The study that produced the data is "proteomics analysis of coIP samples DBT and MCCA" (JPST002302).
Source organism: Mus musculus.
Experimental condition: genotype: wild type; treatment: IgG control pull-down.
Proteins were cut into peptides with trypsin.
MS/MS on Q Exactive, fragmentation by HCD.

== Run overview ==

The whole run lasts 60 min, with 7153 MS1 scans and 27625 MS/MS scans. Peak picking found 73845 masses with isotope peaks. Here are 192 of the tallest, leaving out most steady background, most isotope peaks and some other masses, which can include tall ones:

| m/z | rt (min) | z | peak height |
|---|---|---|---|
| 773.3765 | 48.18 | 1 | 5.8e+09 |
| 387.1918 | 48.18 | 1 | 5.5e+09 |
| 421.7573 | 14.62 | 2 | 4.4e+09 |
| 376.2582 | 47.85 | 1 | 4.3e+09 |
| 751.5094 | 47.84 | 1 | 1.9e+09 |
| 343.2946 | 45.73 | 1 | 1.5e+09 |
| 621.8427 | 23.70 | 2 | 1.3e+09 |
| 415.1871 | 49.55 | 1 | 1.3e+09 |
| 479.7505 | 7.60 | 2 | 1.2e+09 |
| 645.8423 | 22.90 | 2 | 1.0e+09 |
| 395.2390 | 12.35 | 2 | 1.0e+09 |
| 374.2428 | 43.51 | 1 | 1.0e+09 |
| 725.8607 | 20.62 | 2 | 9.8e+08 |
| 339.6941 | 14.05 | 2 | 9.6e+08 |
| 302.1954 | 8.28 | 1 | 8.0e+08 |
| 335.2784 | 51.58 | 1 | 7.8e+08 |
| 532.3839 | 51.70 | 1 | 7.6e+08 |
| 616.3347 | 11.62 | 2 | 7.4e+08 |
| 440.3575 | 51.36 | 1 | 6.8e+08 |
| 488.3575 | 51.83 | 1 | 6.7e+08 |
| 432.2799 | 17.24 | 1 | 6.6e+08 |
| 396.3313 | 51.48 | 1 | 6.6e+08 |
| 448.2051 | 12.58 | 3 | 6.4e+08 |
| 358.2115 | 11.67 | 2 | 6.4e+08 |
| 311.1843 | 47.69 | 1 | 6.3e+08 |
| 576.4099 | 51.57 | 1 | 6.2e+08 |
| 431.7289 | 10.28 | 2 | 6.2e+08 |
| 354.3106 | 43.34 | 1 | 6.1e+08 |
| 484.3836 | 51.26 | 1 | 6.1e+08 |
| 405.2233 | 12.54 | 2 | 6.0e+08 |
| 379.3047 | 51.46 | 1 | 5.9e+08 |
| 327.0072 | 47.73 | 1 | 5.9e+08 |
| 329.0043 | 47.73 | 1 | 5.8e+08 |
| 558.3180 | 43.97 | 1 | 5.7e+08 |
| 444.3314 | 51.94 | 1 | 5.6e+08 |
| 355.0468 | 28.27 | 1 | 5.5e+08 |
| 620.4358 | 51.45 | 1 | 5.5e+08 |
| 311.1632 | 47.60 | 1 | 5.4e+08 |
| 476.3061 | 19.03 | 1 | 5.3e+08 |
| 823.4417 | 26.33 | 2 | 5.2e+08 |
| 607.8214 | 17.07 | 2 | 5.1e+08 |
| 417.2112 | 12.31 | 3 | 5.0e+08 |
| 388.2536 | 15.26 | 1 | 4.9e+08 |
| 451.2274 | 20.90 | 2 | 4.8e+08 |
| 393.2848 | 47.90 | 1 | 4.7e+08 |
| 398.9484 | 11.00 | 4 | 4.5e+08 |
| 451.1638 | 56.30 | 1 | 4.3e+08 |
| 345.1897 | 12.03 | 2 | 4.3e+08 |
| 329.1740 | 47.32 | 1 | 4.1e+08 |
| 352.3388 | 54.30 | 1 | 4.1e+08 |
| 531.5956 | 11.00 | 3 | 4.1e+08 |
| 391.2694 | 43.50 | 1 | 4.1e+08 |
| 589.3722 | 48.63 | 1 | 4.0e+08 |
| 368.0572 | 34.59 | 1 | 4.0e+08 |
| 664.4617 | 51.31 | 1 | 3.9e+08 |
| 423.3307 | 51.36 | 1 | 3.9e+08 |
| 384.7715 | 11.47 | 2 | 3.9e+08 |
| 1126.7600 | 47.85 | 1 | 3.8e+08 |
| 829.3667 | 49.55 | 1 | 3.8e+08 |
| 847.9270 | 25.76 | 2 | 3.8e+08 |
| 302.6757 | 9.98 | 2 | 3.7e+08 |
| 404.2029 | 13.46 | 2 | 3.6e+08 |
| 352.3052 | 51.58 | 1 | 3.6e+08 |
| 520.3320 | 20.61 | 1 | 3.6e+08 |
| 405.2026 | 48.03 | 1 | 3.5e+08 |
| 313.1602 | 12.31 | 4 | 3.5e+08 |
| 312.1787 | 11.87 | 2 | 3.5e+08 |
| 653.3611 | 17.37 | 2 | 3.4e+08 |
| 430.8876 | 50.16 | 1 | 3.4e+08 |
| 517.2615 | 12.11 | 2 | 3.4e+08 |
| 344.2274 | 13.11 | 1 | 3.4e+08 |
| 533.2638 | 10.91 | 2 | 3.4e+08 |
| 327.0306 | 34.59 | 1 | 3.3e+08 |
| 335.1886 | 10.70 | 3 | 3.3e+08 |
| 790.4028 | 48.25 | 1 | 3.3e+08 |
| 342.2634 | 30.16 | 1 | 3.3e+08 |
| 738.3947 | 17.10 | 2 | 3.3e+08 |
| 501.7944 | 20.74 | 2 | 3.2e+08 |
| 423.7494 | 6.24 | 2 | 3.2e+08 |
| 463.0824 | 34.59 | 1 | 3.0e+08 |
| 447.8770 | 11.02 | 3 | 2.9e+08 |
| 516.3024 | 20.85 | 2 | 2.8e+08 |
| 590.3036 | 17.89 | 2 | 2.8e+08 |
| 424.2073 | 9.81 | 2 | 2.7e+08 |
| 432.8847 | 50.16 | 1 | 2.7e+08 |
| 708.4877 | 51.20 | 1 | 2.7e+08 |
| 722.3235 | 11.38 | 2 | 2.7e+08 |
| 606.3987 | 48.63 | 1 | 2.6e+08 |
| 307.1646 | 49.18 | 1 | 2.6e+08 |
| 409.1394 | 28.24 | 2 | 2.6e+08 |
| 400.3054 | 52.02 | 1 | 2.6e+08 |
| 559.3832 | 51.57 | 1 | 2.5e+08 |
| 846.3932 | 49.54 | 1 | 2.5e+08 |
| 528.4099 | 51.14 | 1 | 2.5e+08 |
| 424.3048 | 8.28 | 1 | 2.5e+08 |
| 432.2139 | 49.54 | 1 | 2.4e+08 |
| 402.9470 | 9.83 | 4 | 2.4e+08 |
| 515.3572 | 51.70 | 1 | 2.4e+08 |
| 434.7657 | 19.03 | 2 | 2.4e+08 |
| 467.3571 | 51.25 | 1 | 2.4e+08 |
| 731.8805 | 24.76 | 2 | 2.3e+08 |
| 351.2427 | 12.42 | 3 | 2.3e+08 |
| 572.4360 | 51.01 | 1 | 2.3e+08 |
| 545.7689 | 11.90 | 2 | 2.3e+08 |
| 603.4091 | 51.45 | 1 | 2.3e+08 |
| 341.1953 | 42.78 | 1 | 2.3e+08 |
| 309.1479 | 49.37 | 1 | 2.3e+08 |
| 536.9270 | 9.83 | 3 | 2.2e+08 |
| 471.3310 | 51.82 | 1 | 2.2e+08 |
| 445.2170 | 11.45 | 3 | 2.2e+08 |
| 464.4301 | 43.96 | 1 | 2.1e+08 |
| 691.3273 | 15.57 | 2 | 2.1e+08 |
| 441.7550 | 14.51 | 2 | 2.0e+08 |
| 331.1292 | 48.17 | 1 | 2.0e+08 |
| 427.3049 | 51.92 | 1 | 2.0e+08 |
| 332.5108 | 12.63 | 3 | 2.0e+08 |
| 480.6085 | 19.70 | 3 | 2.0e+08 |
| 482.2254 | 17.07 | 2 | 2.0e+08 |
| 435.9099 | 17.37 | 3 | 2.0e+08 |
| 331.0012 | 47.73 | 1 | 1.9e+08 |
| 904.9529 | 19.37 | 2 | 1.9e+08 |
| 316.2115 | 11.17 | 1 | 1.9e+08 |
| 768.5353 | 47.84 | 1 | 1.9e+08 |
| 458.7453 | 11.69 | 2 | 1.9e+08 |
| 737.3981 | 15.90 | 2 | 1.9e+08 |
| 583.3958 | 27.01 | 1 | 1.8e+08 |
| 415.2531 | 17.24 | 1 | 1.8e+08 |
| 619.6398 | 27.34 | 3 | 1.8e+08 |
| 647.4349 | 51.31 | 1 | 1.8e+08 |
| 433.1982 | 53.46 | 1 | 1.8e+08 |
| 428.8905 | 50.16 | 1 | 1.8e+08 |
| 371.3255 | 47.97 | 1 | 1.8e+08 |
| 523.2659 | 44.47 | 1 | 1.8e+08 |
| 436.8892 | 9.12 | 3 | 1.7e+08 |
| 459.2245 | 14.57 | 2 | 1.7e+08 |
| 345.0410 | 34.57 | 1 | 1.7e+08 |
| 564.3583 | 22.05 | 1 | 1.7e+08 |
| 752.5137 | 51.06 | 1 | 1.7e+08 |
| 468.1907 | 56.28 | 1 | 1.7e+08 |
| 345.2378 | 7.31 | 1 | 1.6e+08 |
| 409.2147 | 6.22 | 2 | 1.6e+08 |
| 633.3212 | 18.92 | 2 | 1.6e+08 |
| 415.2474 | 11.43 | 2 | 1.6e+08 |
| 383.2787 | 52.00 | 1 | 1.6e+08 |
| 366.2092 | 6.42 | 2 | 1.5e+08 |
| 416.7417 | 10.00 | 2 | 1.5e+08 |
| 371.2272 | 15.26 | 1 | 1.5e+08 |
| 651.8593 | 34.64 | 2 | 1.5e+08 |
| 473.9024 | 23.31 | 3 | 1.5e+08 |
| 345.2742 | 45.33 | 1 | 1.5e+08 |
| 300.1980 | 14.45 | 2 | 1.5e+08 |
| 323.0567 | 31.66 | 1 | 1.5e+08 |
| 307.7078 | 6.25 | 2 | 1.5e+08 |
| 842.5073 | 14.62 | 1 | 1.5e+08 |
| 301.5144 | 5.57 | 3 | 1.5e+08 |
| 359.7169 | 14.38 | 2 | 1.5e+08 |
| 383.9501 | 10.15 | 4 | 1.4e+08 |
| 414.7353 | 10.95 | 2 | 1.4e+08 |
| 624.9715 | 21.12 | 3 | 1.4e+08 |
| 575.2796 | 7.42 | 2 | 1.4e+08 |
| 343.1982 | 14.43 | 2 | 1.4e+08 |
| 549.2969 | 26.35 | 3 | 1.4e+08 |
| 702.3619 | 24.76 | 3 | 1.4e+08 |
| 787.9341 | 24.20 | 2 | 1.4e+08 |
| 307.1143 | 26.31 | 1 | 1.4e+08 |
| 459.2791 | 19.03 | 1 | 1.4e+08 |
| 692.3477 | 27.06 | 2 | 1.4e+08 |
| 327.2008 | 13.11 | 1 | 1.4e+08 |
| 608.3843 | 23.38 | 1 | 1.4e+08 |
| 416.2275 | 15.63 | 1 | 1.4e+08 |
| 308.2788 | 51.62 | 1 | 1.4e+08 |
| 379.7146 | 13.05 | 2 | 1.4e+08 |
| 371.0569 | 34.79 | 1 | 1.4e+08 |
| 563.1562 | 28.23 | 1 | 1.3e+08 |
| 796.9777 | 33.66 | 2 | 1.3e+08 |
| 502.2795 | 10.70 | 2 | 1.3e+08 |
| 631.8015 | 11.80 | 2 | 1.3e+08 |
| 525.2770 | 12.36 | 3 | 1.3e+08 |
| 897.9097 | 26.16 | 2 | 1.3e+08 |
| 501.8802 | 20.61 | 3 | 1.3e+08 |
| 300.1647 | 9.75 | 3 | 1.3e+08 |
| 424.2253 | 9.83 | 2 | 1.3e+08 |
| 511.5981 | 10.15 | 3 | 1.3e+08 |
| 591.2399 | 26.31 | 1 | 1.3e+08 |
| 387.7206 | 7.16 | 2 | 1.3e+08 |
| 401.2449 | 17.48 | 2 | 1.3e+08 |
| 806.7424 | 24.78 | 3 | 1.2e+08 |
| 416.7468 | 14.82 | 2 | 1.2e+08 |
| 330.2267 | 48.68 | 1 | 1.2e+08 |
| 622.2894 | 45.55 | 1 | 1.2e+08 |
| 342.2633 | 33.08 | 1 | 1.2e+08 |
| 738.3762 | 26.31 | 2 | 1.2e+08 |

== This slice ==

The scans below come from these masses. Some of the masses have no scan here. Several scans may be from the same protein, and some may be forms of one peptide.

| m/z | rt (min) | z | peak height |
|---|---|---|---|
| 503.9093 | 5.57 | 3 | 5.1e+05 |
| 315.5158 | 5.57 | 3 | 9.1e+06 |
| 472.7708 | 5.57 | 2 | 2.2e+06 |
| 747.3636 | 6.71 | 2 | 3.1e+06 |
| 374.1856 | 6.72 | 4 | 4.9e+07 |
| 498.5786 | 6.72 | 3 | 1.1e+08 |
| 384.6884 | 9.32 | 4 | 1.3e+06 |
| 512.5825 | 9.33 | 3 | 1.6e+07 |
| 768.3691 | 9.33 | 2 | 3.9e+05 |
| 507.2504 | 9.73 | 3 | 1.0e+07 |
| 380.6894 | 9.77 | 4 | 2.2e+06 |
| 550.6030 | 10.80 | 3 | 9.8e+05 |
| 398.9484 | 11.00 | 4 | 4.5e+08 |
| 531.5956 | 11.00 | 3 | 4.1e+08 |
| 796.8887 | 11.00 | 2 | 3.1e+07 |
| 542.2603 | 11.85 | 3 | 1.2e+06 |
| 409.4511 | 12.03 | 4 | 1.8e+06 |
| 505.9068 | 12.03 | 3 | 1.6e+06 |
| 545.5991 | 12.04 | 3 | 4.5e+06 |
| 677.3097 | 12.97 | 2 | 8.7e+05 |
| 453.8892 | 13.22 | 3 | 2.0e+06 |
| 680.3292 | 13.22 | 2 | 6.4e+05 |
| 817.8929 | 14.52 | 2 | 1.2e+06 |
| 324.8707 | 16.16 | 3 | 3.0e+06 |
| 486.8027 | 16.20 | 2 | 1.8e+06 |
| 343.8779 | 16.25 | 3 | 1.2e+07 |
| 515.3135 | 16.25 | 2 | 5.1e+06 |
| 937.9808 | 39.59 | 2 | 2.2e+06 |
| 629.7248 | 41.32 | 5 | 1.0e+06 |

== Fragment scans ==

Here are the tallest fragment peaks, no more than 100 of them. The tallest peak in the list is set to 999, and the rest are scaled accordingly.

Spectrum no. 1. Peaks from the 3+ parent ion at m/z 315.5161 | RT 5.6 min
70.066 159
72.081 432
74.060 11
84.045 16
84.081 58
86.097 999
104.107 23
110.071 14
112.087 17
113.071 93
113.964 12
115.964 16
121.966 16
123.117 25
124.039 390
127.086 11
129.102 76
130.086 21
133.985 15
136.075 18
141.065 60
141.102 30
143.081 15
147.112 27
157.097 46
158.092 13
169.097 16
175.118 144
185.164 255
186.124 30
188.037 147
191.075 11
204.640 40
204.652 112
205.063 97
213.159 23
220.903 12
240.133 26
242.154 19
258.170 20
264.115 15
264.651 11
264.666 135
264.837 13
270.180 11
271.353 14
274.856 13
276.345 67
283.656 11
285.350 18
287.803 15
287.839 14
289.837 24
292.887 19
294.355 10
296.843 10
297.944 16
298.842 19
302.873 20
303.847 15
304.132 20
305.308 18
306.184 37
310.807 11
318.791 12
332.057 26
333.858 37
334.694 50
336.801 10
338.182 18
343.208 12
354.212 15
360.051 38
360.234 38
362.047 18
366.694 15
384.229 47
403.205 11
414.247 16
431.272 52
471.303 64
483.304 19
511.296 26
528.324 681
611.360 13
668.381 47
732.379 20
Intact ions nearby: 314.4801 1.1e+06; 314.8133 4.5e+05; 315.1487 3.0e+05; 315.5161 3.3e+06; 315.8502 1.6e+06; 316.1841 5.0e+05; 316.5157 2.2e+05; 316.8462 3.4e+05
Fragment assignments: 70.066: Imm-P, 72.081: Imm-V, 86.097: Imm-L/I, 112.087: Imm-R-NH3, 129.102: internal VG-CO, 141.102: internal PA-CO, 157.097: internal VG, 158.092: y1-NH3, 169.097: internal PA, 175.118: y1, 185.164: a2, 205.063: internal GM[+15.9949], 213.159: b2, 264.666: y4 2+, 270.180: b3, 304.132: internal VGM[+15.9949], 306.184: y5-CH4SO 2+, 334.694: y6-CH4SO 2+, 338.182: y5 2+, 343.208: y2-NH3, 354.212: internal PAK[+57.0215], 360.234: y2, 366.694: y6 2+, 414.247: y3-NH3, 431.272: y3, 511.296: y4-NH3, 528.324: y4, 611.360: y5-CH4SO, 668.381: y6-CH4SO, 732.379: y6
Likeliest peptide: LVGM[+15.9949]PAK[+57.0215]R, 90%
From: Stress-70 protein, mitochondrial (Hspa9, P38647)

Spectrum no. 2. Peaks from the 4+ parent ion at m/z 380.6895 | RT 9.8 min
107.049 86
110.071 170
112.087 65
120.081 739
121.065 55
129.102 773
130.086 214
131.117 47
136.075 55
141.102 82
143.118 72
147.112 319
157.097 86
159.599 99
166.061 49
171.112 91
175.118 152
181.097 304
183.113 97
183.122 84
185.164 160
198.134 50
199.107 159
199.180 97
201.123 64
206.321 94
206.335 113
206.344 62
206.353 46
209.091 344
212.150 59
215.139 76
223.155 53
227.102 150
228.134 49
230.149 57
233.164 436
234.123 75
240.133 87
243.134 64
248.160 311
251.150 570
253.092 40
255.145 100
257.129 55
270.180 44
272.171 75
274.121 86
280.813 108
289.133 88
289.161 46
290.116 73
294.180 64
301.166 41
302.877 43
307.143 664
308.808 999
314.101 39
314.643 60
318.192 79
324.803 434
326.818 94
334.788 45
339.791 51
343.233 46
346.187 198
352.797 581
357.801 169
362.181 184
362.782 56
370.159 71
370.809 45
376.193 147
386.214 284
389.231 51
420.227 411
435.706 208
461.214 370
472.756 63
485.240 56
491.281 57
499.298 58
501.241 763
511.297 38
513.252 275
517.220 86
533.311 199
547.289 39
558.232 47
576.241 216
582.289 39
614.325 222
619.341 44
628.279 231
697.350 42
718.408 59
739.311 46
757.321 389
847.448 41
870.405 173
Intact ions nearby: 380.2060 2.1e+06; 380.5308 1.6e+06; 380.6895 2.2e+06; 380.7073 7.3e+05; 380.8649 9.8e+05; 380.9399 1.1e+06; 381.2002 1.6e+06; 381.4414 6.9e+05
Fragment assignments: 112.087: Imm-R-NH3, 129.102: y1-H2O, 130.086: y1-NH3, 136.075: Imm-Y, 147.112: y1, 183.122: b1, 230.149: y2-H2O, 248.160: y2, 301.166: y5-H2O 2+, 318.192: a2, 346.187: b2, 461.214: b3, 472.756: y8 2+, 491.281: y4, 558.232: b4-H2O, 576.241: b4, 619.341: y5, 628.279: b10-NH3 2+, 718.408: y6, 847.448: y7
Likeliest peptide: [+26.0157]-RYDDPEVQKDTK, 90%
From: Stress-70 protein, mitochondrial (Hspa9, P38647)

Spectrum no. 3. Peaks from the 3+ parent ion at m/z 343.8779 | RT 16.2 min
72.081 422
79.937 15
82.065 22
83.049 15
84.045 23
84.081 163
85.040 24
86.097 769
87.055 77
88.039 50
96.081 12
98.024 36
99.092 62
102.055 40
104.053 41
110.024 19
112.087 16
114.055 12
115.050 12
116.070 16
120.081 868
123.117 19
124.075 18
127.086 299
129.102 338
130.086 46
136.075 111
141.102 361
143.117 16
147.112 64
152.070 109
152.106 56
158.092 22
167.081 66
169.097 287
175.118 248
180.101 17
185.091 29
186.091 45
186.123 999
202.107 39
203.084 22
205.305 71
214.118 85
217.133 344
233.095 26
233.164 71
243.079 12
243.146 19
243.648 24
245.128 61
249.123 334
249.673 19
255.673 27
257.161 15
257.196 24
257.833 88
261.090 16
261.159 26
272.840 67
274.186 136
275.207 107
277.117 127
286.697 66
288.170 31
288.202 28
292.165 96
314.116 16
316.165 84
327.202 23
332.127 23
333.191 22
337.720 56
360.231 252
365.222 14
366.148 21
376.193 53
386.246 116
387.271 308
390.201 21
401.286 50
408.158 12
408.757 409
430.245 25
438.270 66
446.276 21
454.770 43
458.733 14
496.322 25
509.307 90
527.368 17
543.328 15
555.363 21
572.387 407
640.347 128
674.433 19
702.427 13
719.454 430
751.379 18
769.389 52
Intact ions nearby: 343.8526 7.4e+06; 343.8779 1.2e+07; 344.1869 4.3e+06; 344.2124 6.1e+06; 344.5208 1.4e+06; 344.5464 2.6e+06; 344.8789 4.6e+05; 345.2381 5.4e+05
Fragment assignments: 72.081: Imm-V, 86.097: Imm-L/I, 87.055: a1, 112.087: Imm-R-NH3, 120.081: Imm-F, 158.092: y1-NH3, 175.118: y1, 186.123: a2, 214.118: b2, 217.133: internal PF-CO, 245.128: internal PF, 257.161: y2-NH3, 272.840: y6 3+, 274.186: y2, 286.697: y4 2+, 333.191: internal FK[+57.0215], 360.231: y5 2+, 387.271: y3, 408.757: y6 2+, 430.245: internal PFK[+57.0215], 446.276: internal FK[+57.0215]I, 543.328: internal PFK[+57.0215]I, 555.363: y4-NH3, 572.387: y4, 702.427: y5-NH3, 719.454: y5
Likeliest peptide: NVPFK[+57.0215]IVR, 90%
From: Stress-70 protein, mitochondrial (Hspa9, P38647)

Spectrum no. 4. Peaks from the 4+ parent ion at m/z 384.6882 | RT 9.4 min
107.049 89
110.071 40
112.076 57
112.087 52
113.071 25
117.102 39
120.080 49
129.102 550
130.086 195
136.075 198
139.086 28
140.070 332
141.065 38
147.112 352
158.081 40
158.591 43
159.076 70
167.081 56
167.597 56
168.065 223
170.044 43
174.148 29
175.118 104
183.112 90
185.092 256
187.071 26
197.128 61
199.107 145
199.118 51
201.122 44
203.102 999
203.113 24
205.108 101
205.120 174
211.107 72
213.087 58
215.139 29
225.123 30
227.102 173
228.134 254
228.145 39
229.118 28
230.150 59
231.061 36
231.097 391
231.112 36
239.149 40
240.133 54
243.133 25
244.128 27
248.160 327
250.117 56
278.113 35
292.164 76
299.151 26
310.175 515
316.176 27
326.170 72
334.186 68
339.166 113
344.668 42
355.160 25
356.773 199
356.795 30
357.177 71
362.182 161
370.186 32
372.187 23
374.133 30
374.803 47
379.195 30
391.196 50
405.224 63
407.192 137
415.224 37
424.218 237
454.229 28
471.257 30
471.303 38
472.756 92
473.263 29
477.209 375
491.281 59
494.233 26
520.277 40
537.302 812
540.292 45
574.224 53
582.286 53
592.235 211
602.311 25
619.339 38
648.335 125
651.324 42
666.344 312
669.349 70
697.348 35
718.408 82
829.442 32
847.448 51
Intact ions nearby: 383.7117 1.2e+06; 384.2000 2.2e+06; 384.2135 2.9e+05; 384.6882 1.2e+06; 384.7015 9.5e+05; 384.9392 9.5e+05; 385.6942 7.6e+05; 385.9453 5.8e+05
Against scan 2, this peptide measures about 15.99 Da heavier. Recurring here: that scan's y1, y2, y4, y5, y6, y7 and y8 2+. Moved by the same mass: scan 2's b1 to 199.118, b2 to 362.182, b3 to 477.209, b4 to 592.235.
Fragment assignments: 112.087: Imm-R-NH3, 129.102: y1-H2O, 130.086: y1-NH3, 136.075: Imm-Y, 147.112: y1, 199.118: b1, 230.150: y2-H2O, 248.160: y2, 310.175: y5 2+, 326.170: internal PEV, 334.186: a2, 339.166: internal EVQ-H2O, 357.177: internal EVQ, 362.182: b2, 372.187: internal QKD, 415.224: y7-H2O 2+, 454.229: internal PEVQ, 471.257: internal VQKD, 472.756: y8 2+, 477.209: b3, 491.281: y4, 574.224: b4-H2O, 592.235: b4, 602.311: y5-NH3, 619.339: y5, 697.348: internal PEVQKD, 718.408: y6, 829.442: y7-H2O, 847.448: y7
Likeliest peptide: [+42.0106]-RYDDPEVQKDTK, 90%
From: Stress-70 protein, mitochondrial (Hspa9, P38647)

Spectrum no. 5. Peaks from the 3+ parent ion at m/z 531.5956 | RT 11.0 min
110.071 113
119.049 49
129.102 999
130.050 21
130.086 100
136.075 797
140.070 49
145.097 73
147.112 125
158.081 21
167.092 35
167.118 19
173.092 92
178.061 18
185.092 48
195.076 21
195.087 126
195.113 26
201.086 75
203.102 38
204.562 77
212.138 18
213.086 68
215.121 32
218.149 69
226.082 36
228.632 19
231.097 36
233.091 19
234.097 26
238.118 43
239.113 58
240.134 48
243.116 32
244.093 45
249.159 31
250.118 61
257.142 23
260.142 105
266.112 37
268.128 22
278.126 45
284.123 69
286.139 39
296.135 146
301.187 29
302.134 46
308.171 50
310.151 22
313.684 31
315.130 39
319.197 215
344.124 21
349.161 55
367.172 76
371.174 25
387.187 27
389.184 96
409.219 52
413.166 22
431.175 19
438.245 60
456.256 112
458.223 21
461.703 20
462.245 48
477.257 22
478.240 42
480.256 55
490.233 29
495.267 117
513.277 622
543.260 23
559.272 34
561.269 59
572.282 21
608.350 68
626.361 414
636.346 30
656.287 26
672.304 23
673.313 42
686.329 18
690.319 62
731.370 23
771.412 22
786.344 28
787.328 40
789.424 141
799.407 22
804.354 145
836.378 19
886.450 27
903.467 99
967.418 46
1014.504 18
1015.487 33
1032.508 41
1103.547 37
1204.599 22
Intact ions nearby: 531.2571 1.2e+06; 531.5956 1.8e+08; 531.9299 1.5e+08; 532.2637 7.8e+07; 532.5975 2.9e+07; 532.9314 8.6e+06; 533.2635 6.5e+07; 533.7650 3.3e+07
Fragment assignments: 110.071: Imm-H, 129.102: y1-H2O, 130.086: y1-NH3, 136.075: Imm-Y, 145.097: internal TA-CO, 147.112: y1, 167.092: internal GH-CO, 173.092: internal TA, 195.087: internal GH, 201.086: internal AE, 203.102: internal ET-CO, 213.086: internal ET-H2O, 218.149: y2, 226.082: internal EN-H2O, 228.632: y4 2+, 231.097: internal ET, 239.113: internal HT, 243.116: b2-NH3, 244.093: internal EN, 257.142: y5 2+, 260.142: b2, 278.126: internal GHT-H2O, 284.123: internal ETA-H2O, 296.135: internal GHT, 301.187: y3-H2O, 302.134: internal ETA, 308.171: internal LGH, 310.151: internal HTA, 313.684: y6 2+, 315.130: internal AEN, 319.197: y3, 367.172: internal GHTA, 371.174: b3-H2O, 389.184: b3, 409.219: internal LGHT, 431.175: internal ETAE, 438.245: y4-H2O, 456.256: y4, 490.233: b4, 495.267: y5-H2O, 513.277: y5, 543.260: b5-H2O, 561.269: b5, 608.350: y6-H2O, 626.361: y6, 672.304: b6-H2O, 731.370: y13 2+, 771.412: y7-H2O, 786.344: b7-H2O, 787.328: b7-NH3, 789.424: y7, 804.354: b7, 903.467: y8, 967.418: b8, 1014.504: y9-H2O, 1015.487: y9-NH3, 1032.508: y9, 1103.547: y10, 1204.599: y11
Likeliest peptide: MKETAENYLGHTAK, 99%
From: Stress-70 protein, mitochondrial (Hspa9, P38647)

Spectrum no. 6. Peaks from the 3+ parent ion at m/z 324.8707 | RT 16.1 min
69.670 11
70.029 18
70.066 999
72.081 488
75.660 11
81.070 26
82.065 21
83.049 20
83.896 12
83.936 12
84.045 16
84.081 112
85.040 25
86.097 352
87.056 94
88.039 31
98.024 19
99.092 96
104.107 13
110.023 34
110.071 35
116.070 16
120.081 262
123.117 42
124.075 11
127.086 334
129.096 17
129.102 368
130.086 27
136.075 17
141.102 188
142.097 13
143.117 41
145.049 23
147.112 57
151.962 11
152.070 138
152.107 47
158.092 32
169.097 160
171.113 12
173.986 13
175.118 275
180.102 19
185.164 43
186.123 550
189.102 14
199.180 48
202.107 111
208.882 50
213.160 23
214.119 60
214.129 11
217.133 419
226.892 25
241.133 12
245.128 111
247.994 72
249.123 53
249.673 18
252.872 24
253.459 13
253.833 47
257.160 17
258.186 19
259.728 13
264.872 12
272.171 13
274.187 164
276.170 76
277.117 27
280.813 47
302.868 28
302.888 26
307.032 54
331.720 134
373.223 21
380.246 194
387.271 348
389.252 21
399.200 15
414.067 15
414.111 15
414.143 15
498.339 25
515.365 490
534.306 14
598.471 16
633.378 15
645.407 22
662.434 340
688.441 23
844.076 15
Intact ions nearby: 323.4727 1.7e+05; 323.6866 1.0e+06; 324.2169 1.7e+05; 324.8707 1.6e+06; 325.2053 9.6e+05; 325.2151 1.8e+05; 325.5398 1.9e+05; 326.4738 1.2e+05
Compared with scan 3, this peptide measures about 57.02 Da lighter. Recurring here: that scan's b2, y1, y2 and y3. Shifted by that mass, divided by the ion's charge: that scan's y4 to 515.365, y4 2+ to 258.186, y5 to 662.434, y5 2+ to 331.720, y6 2+ to 380.246.
Fragment assignments: 70.066: Imm-P, 72.081: Imm-V, 84.081: Imm-K-NH3, 86.097: Imm-L/I, 87.056: a1, 120.081: Imm-F, 158.092: y1-NH3, 175.118: y1, 185.164: internal IV-CO, 186.123: a2, 213.160: internal IV, 214.119: b2, 217.133: internal PF-CO, 245.128: internal PF, 249.673: y4-NH3 2+, 253.833: y6 3+, 257.160: y2-NH3, 258.186: y4 2+, 274.187: y2, 276.170: internal FK, 331.720: y5 2+, 373.223: internal PFK, 380.246: y6 2+, 387.271: y3, 389.252: internal FKI, 498.339: y4-NH3, 515.365: y4, 645.407: y5-NH3, 662.434: y5
Likeliest peptide: NVPFKIVR, 99%
From: Stress-70 protein, mitochondrial (Hspa9, P38647)

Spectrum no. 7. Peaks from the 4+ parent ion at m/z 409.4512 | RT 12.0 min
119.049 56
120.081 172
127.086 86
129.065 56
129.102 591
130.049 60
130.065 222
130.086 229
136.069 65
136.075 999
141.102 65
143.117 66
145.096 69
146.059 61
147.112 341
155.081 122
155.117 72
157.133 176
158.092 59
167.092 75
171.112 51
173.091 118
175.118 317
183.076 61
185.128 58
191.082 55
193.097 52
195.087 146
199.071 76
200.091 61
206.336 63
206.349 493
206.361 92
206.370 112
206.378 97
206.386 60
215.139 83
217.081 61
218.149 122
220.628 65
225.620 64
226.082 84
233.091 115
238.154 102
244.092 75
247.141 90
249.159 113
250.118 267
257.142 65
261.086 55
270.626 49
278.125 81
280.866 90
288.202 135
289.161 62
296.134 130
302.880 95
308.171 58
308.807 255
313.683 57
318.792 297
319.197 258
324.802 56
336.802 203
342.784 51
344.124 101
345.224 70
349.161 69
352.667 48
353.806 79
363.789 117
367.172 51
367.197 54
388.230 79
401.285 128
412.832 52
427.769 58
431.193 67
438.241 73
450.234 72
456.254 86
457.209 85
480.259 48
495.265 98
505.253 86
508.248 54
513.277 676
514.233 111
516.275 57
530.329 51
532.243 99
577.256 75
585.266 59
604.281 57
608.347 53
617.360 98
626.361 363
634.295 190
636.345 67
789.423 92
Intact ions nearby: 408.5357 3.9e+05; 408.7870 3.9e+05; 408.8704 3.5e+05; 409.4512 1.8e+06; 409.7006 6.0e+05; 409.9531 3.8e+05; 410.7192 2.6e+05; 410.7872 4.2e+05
Compared with scan 5, the neutral mass is about 42.01 Da heavier. The peaks in common include scan 5's y2, y3, y4, y5, y5 2+, y6, y6 2+ and y7. Shifted by that mass: scan 5's b3 to 431.193, b4 to 532.243.
Fragment assignments: 129.102: y1-H2O, 130.086: y1-NH3, 136.075: Imm-Y, 147.112: y1, 218.149: y2, 257.142: y5 2+, 278.125: internal GHT-H2O, 296.134: internal GHT, 308.171: internal LGH, 313.683: y6 2+, 319.197: y3, 367.172: internal GHTA, 431.193: b3, 438.241: y4-H2O, 456.254: y4, 495.265: y5-H2O, 508.248: y9-NH3 2+, 513.277: y5, 514.233: b4-H2O, 532.243: b4, 585.266: b5-H2O, 608.347: y6-H2O, 626.361: y6, 789.423: y7
Likeliest peptide: [+42.0106]-MKETAENYLGHTAK, 85%
From: Stress-70 protein, mitochondrial (Hspa9, P38647)

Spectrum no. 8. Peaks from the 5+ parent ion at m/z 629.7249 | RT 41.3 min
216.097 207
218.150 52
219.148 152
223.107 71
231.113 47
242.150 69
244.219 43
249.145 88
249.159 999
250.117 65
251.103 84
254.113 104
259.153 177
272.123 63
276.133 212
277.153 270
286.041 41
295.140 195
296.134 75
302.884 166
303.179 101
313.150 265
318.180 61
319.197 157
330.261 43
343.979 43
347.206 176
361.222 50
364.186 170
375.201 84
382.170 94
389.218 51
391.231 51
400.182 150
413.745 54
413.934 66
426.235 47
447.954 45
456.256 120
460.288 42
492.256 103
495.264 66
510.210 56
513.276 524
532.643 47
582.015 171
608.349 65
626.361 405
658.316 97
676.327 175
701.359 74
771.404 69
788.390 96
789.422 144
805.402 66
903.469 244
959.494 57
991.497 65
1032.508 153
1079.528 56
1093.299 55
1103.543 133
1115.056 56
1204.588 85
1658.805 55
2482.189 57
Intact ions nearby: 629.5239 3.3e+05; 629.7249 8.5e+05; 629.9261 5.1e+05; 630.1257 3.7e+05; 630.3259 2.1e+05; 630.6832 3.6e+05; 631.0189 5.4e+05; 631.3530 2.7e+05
Fragment assignments: 216.097: internal SQ, 218.150: y2, 223.107: internal YS-CO, 242.150: internal QI, 249.159: a2, 251.103: internal YS, 254.113: internal SPS-H2O, 272.123: internal SPS, 276.133: internal GAF, 277.153: b2, 295.140: internal PSQ-H2O, 296.134: internal GHT, 313.150: internal PSQ, 318.180: internal AFV, 319.197: y3, 364.186: b3, 375.201: internal GAFV, 389.218: internal IGAF, 400.182: internal SPSQ, 426.235: internal PSQI, 456.256: y4, 495.264: y5-H2O, 513.276: y5, 608.349: y6-H2O, 626.361: y6, 658.316: b6-H2O, 676.327: b6, 771.404: b7-H2O, 903.469: y8, 1032.508: y9, 1103.543: y10, 1204.588: y11
Likeliest peptide: LYSPSQIGAFVLMKM[+15.9949]KETAENYLGHTAK picked at isotope +1, 55%; LYSPSQIGAFVLM[+15.9949]KMKETAENYLGHTAK picked at isotope +1, 35%
From: Stress-70 protein, mitochondrial (Hspa9, P38647)

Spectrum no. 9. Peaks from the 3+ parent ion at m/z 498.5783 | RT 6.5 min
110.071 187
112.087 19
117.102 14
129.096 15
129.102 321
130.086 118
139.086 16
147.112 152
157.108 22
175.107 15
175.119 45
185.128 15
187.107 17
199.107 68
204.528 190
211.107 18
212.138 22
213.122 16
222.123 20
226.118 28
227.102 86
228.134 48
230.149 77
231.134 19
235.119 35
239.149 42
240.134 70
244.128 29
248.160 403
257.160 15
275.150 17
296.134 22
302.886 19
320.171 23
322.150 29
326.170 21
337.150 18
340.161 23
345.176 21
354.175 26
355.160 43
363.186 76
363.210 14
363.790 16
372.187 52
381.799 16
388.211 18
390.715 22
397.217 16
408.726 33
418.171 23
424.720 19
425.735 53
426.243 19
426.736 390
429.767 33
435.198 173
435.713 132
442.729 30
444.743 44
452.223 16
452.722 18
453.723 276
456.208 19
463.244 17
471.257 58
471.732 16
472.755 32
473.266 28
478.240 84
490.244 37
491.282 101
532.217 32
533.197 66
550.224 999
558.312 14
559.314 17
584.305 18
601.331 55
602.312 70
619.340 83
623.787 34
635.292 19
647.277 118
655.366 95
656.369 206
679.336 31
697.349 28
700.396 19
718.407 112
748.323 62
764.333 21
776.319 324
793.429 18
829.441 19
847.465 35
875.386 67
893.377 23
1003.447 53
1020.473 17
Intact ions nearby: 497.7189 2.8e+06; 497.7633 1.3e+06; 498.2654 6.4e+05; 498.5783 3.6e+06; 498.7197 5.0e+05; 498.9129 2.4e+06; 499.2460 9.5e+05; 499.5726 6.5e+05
Relative to scan 2, this peptide measures about 26.02 Da lighter. Shared peaks include that scan's y1, y2, y4, y5, y6 and y8 2+. Moved by the same mass: that scan's b2 to 320.171, b3 to 435.198, b4 to 550.224.
Fragment assignments: 112.087: Imm-R-NH3, 129.102: y1-H2O, 130.086: y1-NH3, 147.112: y1, 199.107: internal PE-CO, 227.102: internal PE, 228.134: internal VQ, 230.149: y2-H2O, 231.134: y2-NH3, 244.128: internal KD, 248.160: y2, 257.160: internal QK, 320.171: b2, 326.170: internal PEV, 345.176: y3-H2O, 363.186: y3, 372.187: internal QKD, 418.171: b3-NH3, 435.198: b3, 471.257: internal VQKD, 472.755: y8 2+, 473.266: y4-H2O, 491.282: y4, 532.217: b4-H2O, 533.197: b4-NH3, 550.224: b4, 601.331: y5-H2O, 602.312: y5-NH3, 619.340: y5, 623.787: b10 2+, 647.277: b5, 697.349: internal PEVQKD, 700.396: y6-H2O, 718.407: y6, 748.323: a6, 776.319: b6, 829.441: y7-H2O, 875.386: b7, 1003.447: b8
Likeliest peptide: RYDDPEVQKDTK, 99%
From: Stress-70 protein, mitochondrial (Hspa9, P38647)
Probable second peptide in the scan: RM[+15.9949]SVIEEGDC[+57.0215]KR [z=3] - 175.119: y1, 463.244: y3, 490.244: b4, 635.292: y5, 764.333: y6, 893.377: y7

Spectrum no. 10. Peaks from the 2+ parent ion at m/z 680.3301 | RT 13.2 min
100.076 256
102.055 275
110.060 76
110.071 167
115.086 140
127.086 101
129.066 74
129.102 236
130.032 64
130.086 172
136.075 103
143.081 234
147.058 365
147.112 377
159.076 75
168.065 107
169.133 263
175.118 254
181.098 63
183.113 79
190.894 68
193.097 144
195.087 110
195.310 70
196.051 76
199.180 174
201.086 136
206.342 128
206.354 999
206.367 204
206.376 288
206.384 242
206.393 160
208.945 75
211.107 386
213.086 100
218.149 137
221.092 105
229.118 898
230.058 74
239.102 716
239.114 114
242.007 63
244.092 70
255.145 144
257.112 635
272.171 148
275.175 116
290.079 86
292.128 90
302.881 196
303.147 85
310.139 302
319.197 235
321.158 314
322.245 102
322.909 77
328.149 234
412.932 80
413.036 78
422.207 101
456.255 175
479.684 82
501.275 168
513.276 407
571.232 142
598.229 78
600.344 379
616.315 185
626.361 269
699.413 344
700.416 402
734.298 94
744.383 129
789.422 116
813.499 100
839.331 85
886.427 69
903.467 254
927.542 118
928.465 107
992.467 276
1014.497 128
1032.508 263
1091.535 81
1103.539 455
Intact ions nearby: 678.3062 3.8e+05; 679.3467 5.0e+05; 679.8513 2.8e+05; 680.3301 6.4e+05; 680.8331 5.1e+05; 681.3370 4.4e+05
Relative to scan 5, this peptide measures about 233.12 Da lighter. Recurring here: that scan's y3, y4, y5, y6, y7, y8, y9 and y10. Shifted by that mass: that scan's b4 to 257.112 (b2 here), b5 to 328.149 (b3 here), b7 to 571.232 (b5 here), b8 to 734.298 (b6 here).
Fragment assignments: 102.055: Imm-E, 110.071: Imm-H, 129.102: y1-H2O, 130.086: y1-NH3, 136.075: Imm-Y, 147.112: y1, 218.149: y2, 229.118: a2, 239.102: b2-H2O, 257.112: b2, 310.139: b3-H2O, 319.197: y3, 328.149: b3, 456.255: y4, 513.276: y5, 571.232: b5, 626.361: y6, 734.298: b6, 789.422: y7, 903.467: y8, 1014.497: y9-H2O, 1032.508: y9, 1103.539: y10
Likeliest peptide: [+26.0157]-ETAENYLGHTAK, 90%
From: Stress-70 protein, mitochondrial (Hspa9, P38647)

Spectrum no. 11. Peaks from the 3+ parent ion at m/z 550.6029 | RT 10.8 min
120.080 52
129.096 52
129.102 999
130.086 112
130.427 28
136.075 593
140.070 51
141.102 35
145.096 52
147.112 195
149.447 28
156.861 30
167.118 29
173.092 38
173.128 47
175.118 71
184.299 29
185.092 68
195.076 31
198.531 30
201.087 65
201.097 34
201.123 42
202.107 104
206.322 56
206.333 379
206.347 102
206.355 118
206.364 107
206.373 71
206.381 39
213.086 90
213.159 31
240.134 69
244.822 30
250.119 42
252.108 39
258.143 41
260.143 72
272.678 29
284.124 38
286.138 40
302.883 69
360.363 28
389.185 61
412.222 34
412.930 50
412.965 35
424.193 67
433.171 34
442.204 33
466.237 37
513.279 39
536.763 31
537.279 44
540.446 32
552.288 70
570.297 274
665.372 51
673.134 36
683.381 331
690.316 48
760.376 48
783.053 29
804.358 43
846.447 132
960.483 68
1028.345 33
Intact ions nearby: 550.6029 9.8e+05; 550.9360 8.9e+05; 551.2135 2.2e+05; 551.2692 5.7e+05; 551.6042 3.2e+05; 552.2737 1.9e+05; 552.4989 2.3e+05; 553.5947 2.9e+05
Relative to scan 5, the neutral mass is about 57.02 Da heavier. The peaks in common include that scan's b2, b3, b7 and y1. Shifted by that mass: scan 5's y4 to 513.279, y5 to 570.297, y6 to 683.381, y7 to 846.447, y8 to 960.483.
Fragment assignments: 129.102: y1-H2O, 130.086: y1-NH3, 136.075: Imm-Y, 147.112: y1, 201.123: y2-NH3, 260.143: b2, 389.185: b3, 424.193: internal GH[+57.0215]TA, 466.237: internal LGH[+57.0215]T, 513.279: y4, 536.763: y9-NH3 2+, 552.288: y5-H2O, 570.297: y5, 665.372: y6-H2O, 683.381: y6, 690.316: b6, 804.358: b7, 846.447: y7, 960.483: y8
Likeliest peptide: MKETAENYLGH[+57.0215]TAK, 70%
From: Stress-70 protein, mitochondrial (Hspa9, P38647), if the peptide is right

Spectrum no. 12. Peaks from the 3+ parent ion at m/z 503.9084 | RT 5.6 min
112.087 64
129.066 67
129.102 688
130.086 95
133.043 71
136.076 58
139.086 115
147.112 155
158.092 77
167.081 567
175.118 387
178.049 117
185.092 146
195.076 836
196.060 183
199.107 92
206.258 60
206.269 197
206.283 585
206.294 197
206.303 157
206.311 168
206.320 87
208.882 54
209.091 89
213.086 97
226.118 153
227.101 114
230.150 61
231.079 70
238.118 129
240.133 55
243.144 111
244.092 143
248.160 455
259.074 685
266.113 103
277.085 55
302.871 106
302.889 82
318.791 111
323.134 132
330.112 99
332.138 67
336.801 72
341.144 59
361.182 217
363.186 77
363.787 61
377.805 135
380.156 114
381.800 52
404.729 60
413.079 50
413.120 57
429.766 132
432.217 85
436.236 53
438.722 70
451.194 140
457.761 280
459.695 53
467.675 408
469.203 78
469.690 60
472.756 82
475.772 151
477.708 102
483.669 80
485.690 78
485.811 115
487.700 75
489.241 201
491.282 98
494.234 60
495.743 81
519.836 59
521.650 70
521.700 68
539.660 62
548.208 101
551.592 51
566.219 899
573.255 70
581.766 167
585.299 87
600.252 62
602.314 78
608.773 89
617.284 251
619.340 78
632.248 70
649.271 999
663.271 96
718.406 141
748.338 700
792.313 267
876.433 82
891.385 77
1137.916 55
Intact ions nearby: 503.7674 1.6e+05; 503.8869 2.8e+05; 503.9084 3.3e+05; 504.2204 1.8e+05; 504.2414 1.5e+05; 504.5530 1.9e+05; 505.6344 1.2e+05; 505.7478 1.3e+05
Fragment assignments: no ion series assigned
Likeliest peptide: unknown

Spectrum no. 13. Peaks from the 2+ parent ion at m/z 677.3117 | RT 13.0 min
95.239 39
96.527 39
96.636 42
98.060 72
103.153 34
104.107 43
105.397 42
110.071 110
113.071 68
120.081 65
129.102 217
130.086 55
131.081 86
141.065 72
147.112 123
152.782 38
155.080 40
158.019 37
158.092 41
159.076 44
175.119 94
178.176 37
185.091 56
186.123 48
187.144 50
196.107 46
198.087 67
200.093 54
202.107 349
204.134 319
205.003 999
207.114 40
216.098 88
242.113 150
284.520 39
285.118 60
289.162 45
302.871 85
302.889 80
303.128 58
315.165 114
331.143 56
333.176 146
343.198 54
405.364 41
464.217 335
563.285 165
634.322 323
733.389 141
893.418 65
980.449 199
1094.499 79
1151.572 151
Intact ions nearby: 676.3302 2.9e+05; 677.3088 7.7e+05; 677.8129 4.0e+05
Fragment assignments: 129.102: y1-H2O, 130.086: y1-NH3, 131.081: a2, 141.065: b2-H2O, 147.112: y1, 159.076: b2, 186.123: y2-H2O, 198.087: internal TN-H2O, 204.134: y2, 216.098: internal TN, 242.113: b3-H2O, 285.118: internal TNS-H2O, 303.128: internal TNS, 315.165: y3-H2O, 331.143: internal C[+57.0215]VA, 333.176: y3, 464.217: y4, 563.285: y5, 634.322: y6, 733.389: y7, 893.418: y8, 980.449: y9, 1094.499: y10
Likeliest peptide: GTTNSC[+57.0215]VAVMEGK, 99%
From: Stress-70 protein, mitochondrial (Hspa9, P38647)

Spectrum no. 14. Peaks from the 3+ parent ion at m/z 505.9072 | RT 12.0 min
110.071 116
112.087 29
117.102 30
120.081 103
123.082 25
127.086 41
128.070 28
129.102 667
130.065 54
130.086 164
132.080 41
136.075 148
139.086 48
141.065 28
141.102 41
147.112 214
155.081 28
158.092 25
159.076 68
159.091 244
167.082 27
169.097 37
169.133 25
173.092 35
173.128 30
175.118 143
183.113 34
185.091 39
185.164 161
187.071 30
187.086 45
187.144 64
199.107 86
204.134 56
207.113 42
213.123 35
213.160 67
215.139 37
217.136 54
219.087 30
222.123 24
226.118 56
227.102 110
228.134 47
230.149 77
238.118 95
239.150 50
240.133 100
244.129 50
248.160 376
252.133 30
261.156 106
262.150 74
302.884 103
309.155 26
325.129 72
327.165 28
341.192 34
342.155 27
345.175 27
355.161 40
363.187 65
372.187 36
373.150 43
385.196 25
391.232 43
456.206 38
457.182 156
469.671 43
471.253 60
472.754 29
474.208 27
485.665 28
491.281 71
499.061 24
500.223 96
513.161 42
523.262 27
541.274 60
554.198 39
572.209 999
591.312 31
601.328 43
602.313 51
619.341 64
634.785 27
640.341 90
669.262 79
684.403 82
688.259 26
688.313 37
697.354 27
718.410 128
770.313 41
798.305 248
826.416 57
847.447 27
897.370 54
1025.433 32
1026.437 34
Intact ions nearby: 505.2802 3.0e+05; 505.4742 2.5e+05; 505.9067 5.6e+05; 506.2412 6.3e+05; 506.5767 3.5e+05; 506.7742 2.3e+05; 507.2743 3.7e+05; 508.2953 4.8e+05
Against scan 9, the neutral mass is about 21.99 Da heavier. The peaks in common include that scan's y1, y2, y3, y4, y5, y6 and y8 2+. Shifted by that mass: that scan's b3 to 457.182, b4 to 572.209, b5 to 669.262, b6 to 798.305, b7 to 897.370.
Fragment assignments: 112.087: Imm-R-NH3, 129.102: y1-H2O, 130.086: y1-NH3, 136.075: Imm-Y, 147.112: y1, 173.092: y3-H2O 2+, 199.107: internal PE-CO, 227.102: internal PE, 228.134: internal VQ, 230.149: y2-H2O, 244.129: internal KD, 248.160: y2, 345.175: y3-H2O, 363.187: y3, 372.187: internal QKD, 457.182: b3, 472.754: y8 2+, 491.281: y4, 500.223: precursor-NH3 3+, 513.161: internal YD[+21.9819]DP, 554.198: b4-H2O, 572.209: b4, 601.328: y5-H2O, 602.313: y5-NH3, 619.341: y5, 634.785: b10 2+, 669.262: b5, 697.354: internal PEVQKD, 718.410: y6, 770.313: a6, 798.305: b6, 847.447: y7, 897.370: b7, 1025.433: b8, 1026.437: b8 M+1
Likeliest peptide: RYDDPEVQKDTK with a sodium ion in place of a proton (+21.982 Da); the site is not settled, 90%
From: Stress-70 protein, mitochondrial (Hspa9, P38647)

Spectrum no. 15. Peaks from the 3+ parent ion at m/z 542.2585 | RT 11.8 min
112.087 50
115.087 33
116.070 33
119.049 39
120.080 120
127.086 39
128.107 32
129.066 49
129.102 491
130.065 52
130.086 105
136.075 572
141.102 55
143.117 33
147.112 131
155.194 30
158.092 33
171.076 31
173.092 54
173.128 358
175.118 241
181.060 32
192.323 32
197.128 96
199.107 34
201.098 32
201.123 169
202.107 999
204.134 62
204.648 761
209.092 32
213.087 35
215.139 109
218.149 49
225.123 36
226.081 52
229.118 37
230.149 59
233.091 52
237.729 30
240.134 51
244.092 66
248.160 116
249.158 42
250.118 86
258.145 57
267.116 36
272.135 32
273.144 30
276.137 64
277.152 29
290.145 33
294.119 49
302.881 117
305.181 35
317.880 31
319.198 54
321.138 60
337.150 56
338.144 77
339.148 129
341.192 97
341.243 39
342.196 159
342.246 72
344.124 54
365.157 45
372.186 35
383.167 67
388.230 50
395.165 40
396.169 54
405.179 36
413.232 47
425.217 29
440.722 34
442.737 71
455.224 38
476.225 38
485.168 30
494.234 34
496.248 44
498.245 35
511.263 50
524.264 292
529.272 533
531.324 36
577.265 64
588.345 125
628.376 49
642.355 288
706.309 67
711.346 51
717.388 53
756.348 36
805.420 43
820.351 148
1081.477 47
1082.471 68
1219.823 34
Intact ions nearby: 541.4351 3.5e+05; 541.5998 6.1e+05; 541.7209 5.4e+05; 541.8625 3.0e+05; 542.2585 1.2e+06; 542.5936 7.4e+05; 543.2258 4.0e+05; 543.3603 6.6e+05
Against scan 5, the neutral mass is about 31.99 Da heavier. The peaks in common include scan 5's y1, y2 and y3.
Fragment assignments: 129.102: y1-H2O, 130.086: y1-NH3, 136.075: Imm-Y, 147.112: y1, 201.123: y2-NH3, 218.149: y2, 276.137: b2, 319.198: y3, 383.167: internal GH[+15.9949]TA, 405.179: b3, 425.217: internal LGH[+15.9949]T, 455.224: y4-NH3, 511.263: y5-H2O, 529.272: y5, 577.265: b5, 642.355: y6, 706.309: b6, 756.348: b7-CH4SO, 805.420: y7, 820.351: b7
Likeliest peptide: M[+15.9949]KETAENYLGH[+15.9949]TAK, 75%
From: Stress-70 protein, mitochondrial (Hspa9, P38647), if the peptide is right

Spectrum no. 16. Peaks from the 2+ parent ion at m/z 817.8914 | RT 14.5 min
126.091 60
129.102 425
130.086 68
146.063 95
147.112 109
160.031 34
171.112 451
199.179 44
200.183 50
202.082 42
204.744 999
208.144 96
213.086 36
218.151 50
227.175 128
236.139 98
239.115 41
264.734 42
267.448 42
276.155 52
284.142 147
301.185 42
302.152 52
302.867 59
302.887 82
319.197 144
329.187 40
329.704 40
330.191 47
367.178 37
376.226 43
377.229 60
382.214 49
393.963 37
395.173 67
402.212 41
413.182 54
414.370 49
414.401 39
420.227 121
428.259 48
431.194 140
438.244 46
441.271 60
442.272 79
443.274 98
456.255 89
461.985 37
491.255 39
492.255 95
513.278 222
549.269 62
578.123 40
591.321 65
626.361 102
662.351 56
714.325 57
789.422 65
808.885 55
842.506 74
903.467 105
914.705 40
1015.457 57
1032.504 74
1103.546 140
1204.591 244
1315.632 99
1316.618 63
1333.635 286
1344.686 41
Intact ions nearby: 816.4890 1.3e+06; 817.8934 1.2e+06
The same neutral mass as scan 7, in a different charge state, but 2 min later. The peaks in common include that scan's b3, y1, y2, y3, y4, y5, y6 and y7.
Fragment assignments: 129.102: y1-H2O, 130.086: y1-NH3, 146.063: a1, 147.112: y1, 218.151: y2, 284.142: b2-H2O, 301.185: y3-H2O, 302.152: b2, 319.197: y3, 413.182: b3-H2O, 431.194: b3, 438.244: y4-H2O, 456.255: y4, 513.278: y5, 626.361: y6, 789.422: y7, 808.885: precursor-H2O 2+, 903.467: y8, 1032.504: y9, 1103.546: y10, 1204.591: y11, 1315.632: y12-H2O, 1333.635: y12
Likeliest peptide: [+42.0106]-MKETAENYLGHTAK, 70%; MK[+42.0106]ETAENYLGHTAK, 15%
From: Stress-70 protein, mitochondrial (Hspa9, P38647)

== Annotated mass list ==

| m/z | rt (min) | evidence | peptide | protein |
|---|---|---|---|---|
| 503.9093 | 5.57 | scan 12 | unknown | - |
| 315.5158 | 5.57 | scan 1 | LVGM[+15.9949]PAK[+57.0215]R | Hspa9 |
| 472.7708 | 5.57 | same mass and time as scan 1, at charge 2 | LVGM[+15.9949]PAK[+57.0215]R | Hspa9 |
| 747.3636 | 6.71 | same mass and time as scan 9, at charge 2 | RYDDPEVQKDTK | Hspa9 |
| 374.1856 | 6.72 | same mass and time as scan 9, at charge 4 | RYDDPEVQKDTK | Hspa9 |
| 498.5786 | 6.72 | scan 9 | RYDDPEVQKDTK | Hspa9 |
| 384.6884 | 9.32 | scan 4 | [+42.0106]-RYDDPEVQKDTK | Hspa9 |
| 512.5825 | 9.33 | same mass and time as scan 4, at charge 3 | [+42.0106]-RYDDPEVQKDTK | Hspa9 |
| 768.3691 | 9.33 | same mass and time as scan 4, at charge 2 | [+42.0106]-RYDDPEVQKDTK | Hspa9 |
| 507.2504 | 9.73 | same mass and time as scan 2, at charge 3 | [+26.0157]-RYDDPEVQKDTK | Hspa9 |
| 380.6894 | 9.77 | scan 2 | [+26.0157]-RYDDPEVQKDTK | Hspa9 |
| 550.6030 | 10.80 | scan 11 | MKETAENYLGH[+57.0215]TAK (uncertain) | Hspa9, if the peptide is right |
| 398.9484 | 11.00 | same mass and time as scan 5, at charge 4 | MKETAENYLGHTAK | Hspa9 |
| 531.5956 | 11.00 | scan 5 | MKETAENYLGHTAK | Hspa9 |
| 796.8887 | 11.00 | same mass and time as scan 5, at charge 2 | MKETAENYLGHTAK | Hspa9 |
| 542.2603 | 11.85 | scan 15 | M[+15.9949]KETAENYLGH[+15.9949]TAK (uncertain) | Hspa9, if the peptide is right |
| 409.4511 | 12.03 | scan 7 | [+42.0106]-MKETAENYLGHTAK | Hspa9 |
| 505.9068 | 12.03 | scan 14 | RYDDPEVQKDTK + a sodium ion in place of a proton (+21.982 Da) (site open) | Hspa9 |
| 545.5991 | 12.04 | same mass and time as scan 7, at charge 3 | [+42.0106]-MKETAENYLGHTAK | Hspa9 |
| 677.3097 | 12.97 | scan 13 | GTTNSC[+57.0215]VAVMEGK | Hspa9 |
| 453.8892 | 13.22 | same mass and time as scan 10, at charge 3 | [+26.0157]-ETAENYLGHTAK | Hspa9 |
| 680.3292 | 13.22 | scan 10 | [+26.0157]-ETAENYLGHTAK | Hspa9 |
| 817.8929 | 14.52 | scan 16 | [+42.0106]-MKETAENYLGHTAK (site uncertain) | Hspa9 |
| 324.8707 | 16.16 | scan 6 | NVPFKIVR | Hspa9 |
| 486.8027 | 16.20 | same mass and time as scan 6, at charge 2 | NVPFKIVR | Hspa9 |
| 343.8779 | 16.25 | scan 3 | NVPFK[+57.0215]IVR | Hspa9 |
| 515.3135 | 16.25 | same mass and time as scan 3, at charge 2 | NVPFK[+57.0215]IVR | Hspa9 |
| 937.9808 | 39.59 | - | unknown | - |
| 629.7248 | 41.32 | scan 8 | LYSPSQIGAFVLMKM[+15.9949]KETAENYLGHTAK picked at isotope +1 (site uncertain) | Hspa9 |

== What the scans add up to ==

- Scans 1, 2, 3, 4, 5, 6, 7, 8, 9, 10, 13, 14 and 16: 7 peptides of Stress-70 protein, mitochondrial (Hspa9, P38647). These scans cover residues 61-73, 100-107, 127-146 and 160-187 of its 679 residues. Scans 11 and 15 may belong here too.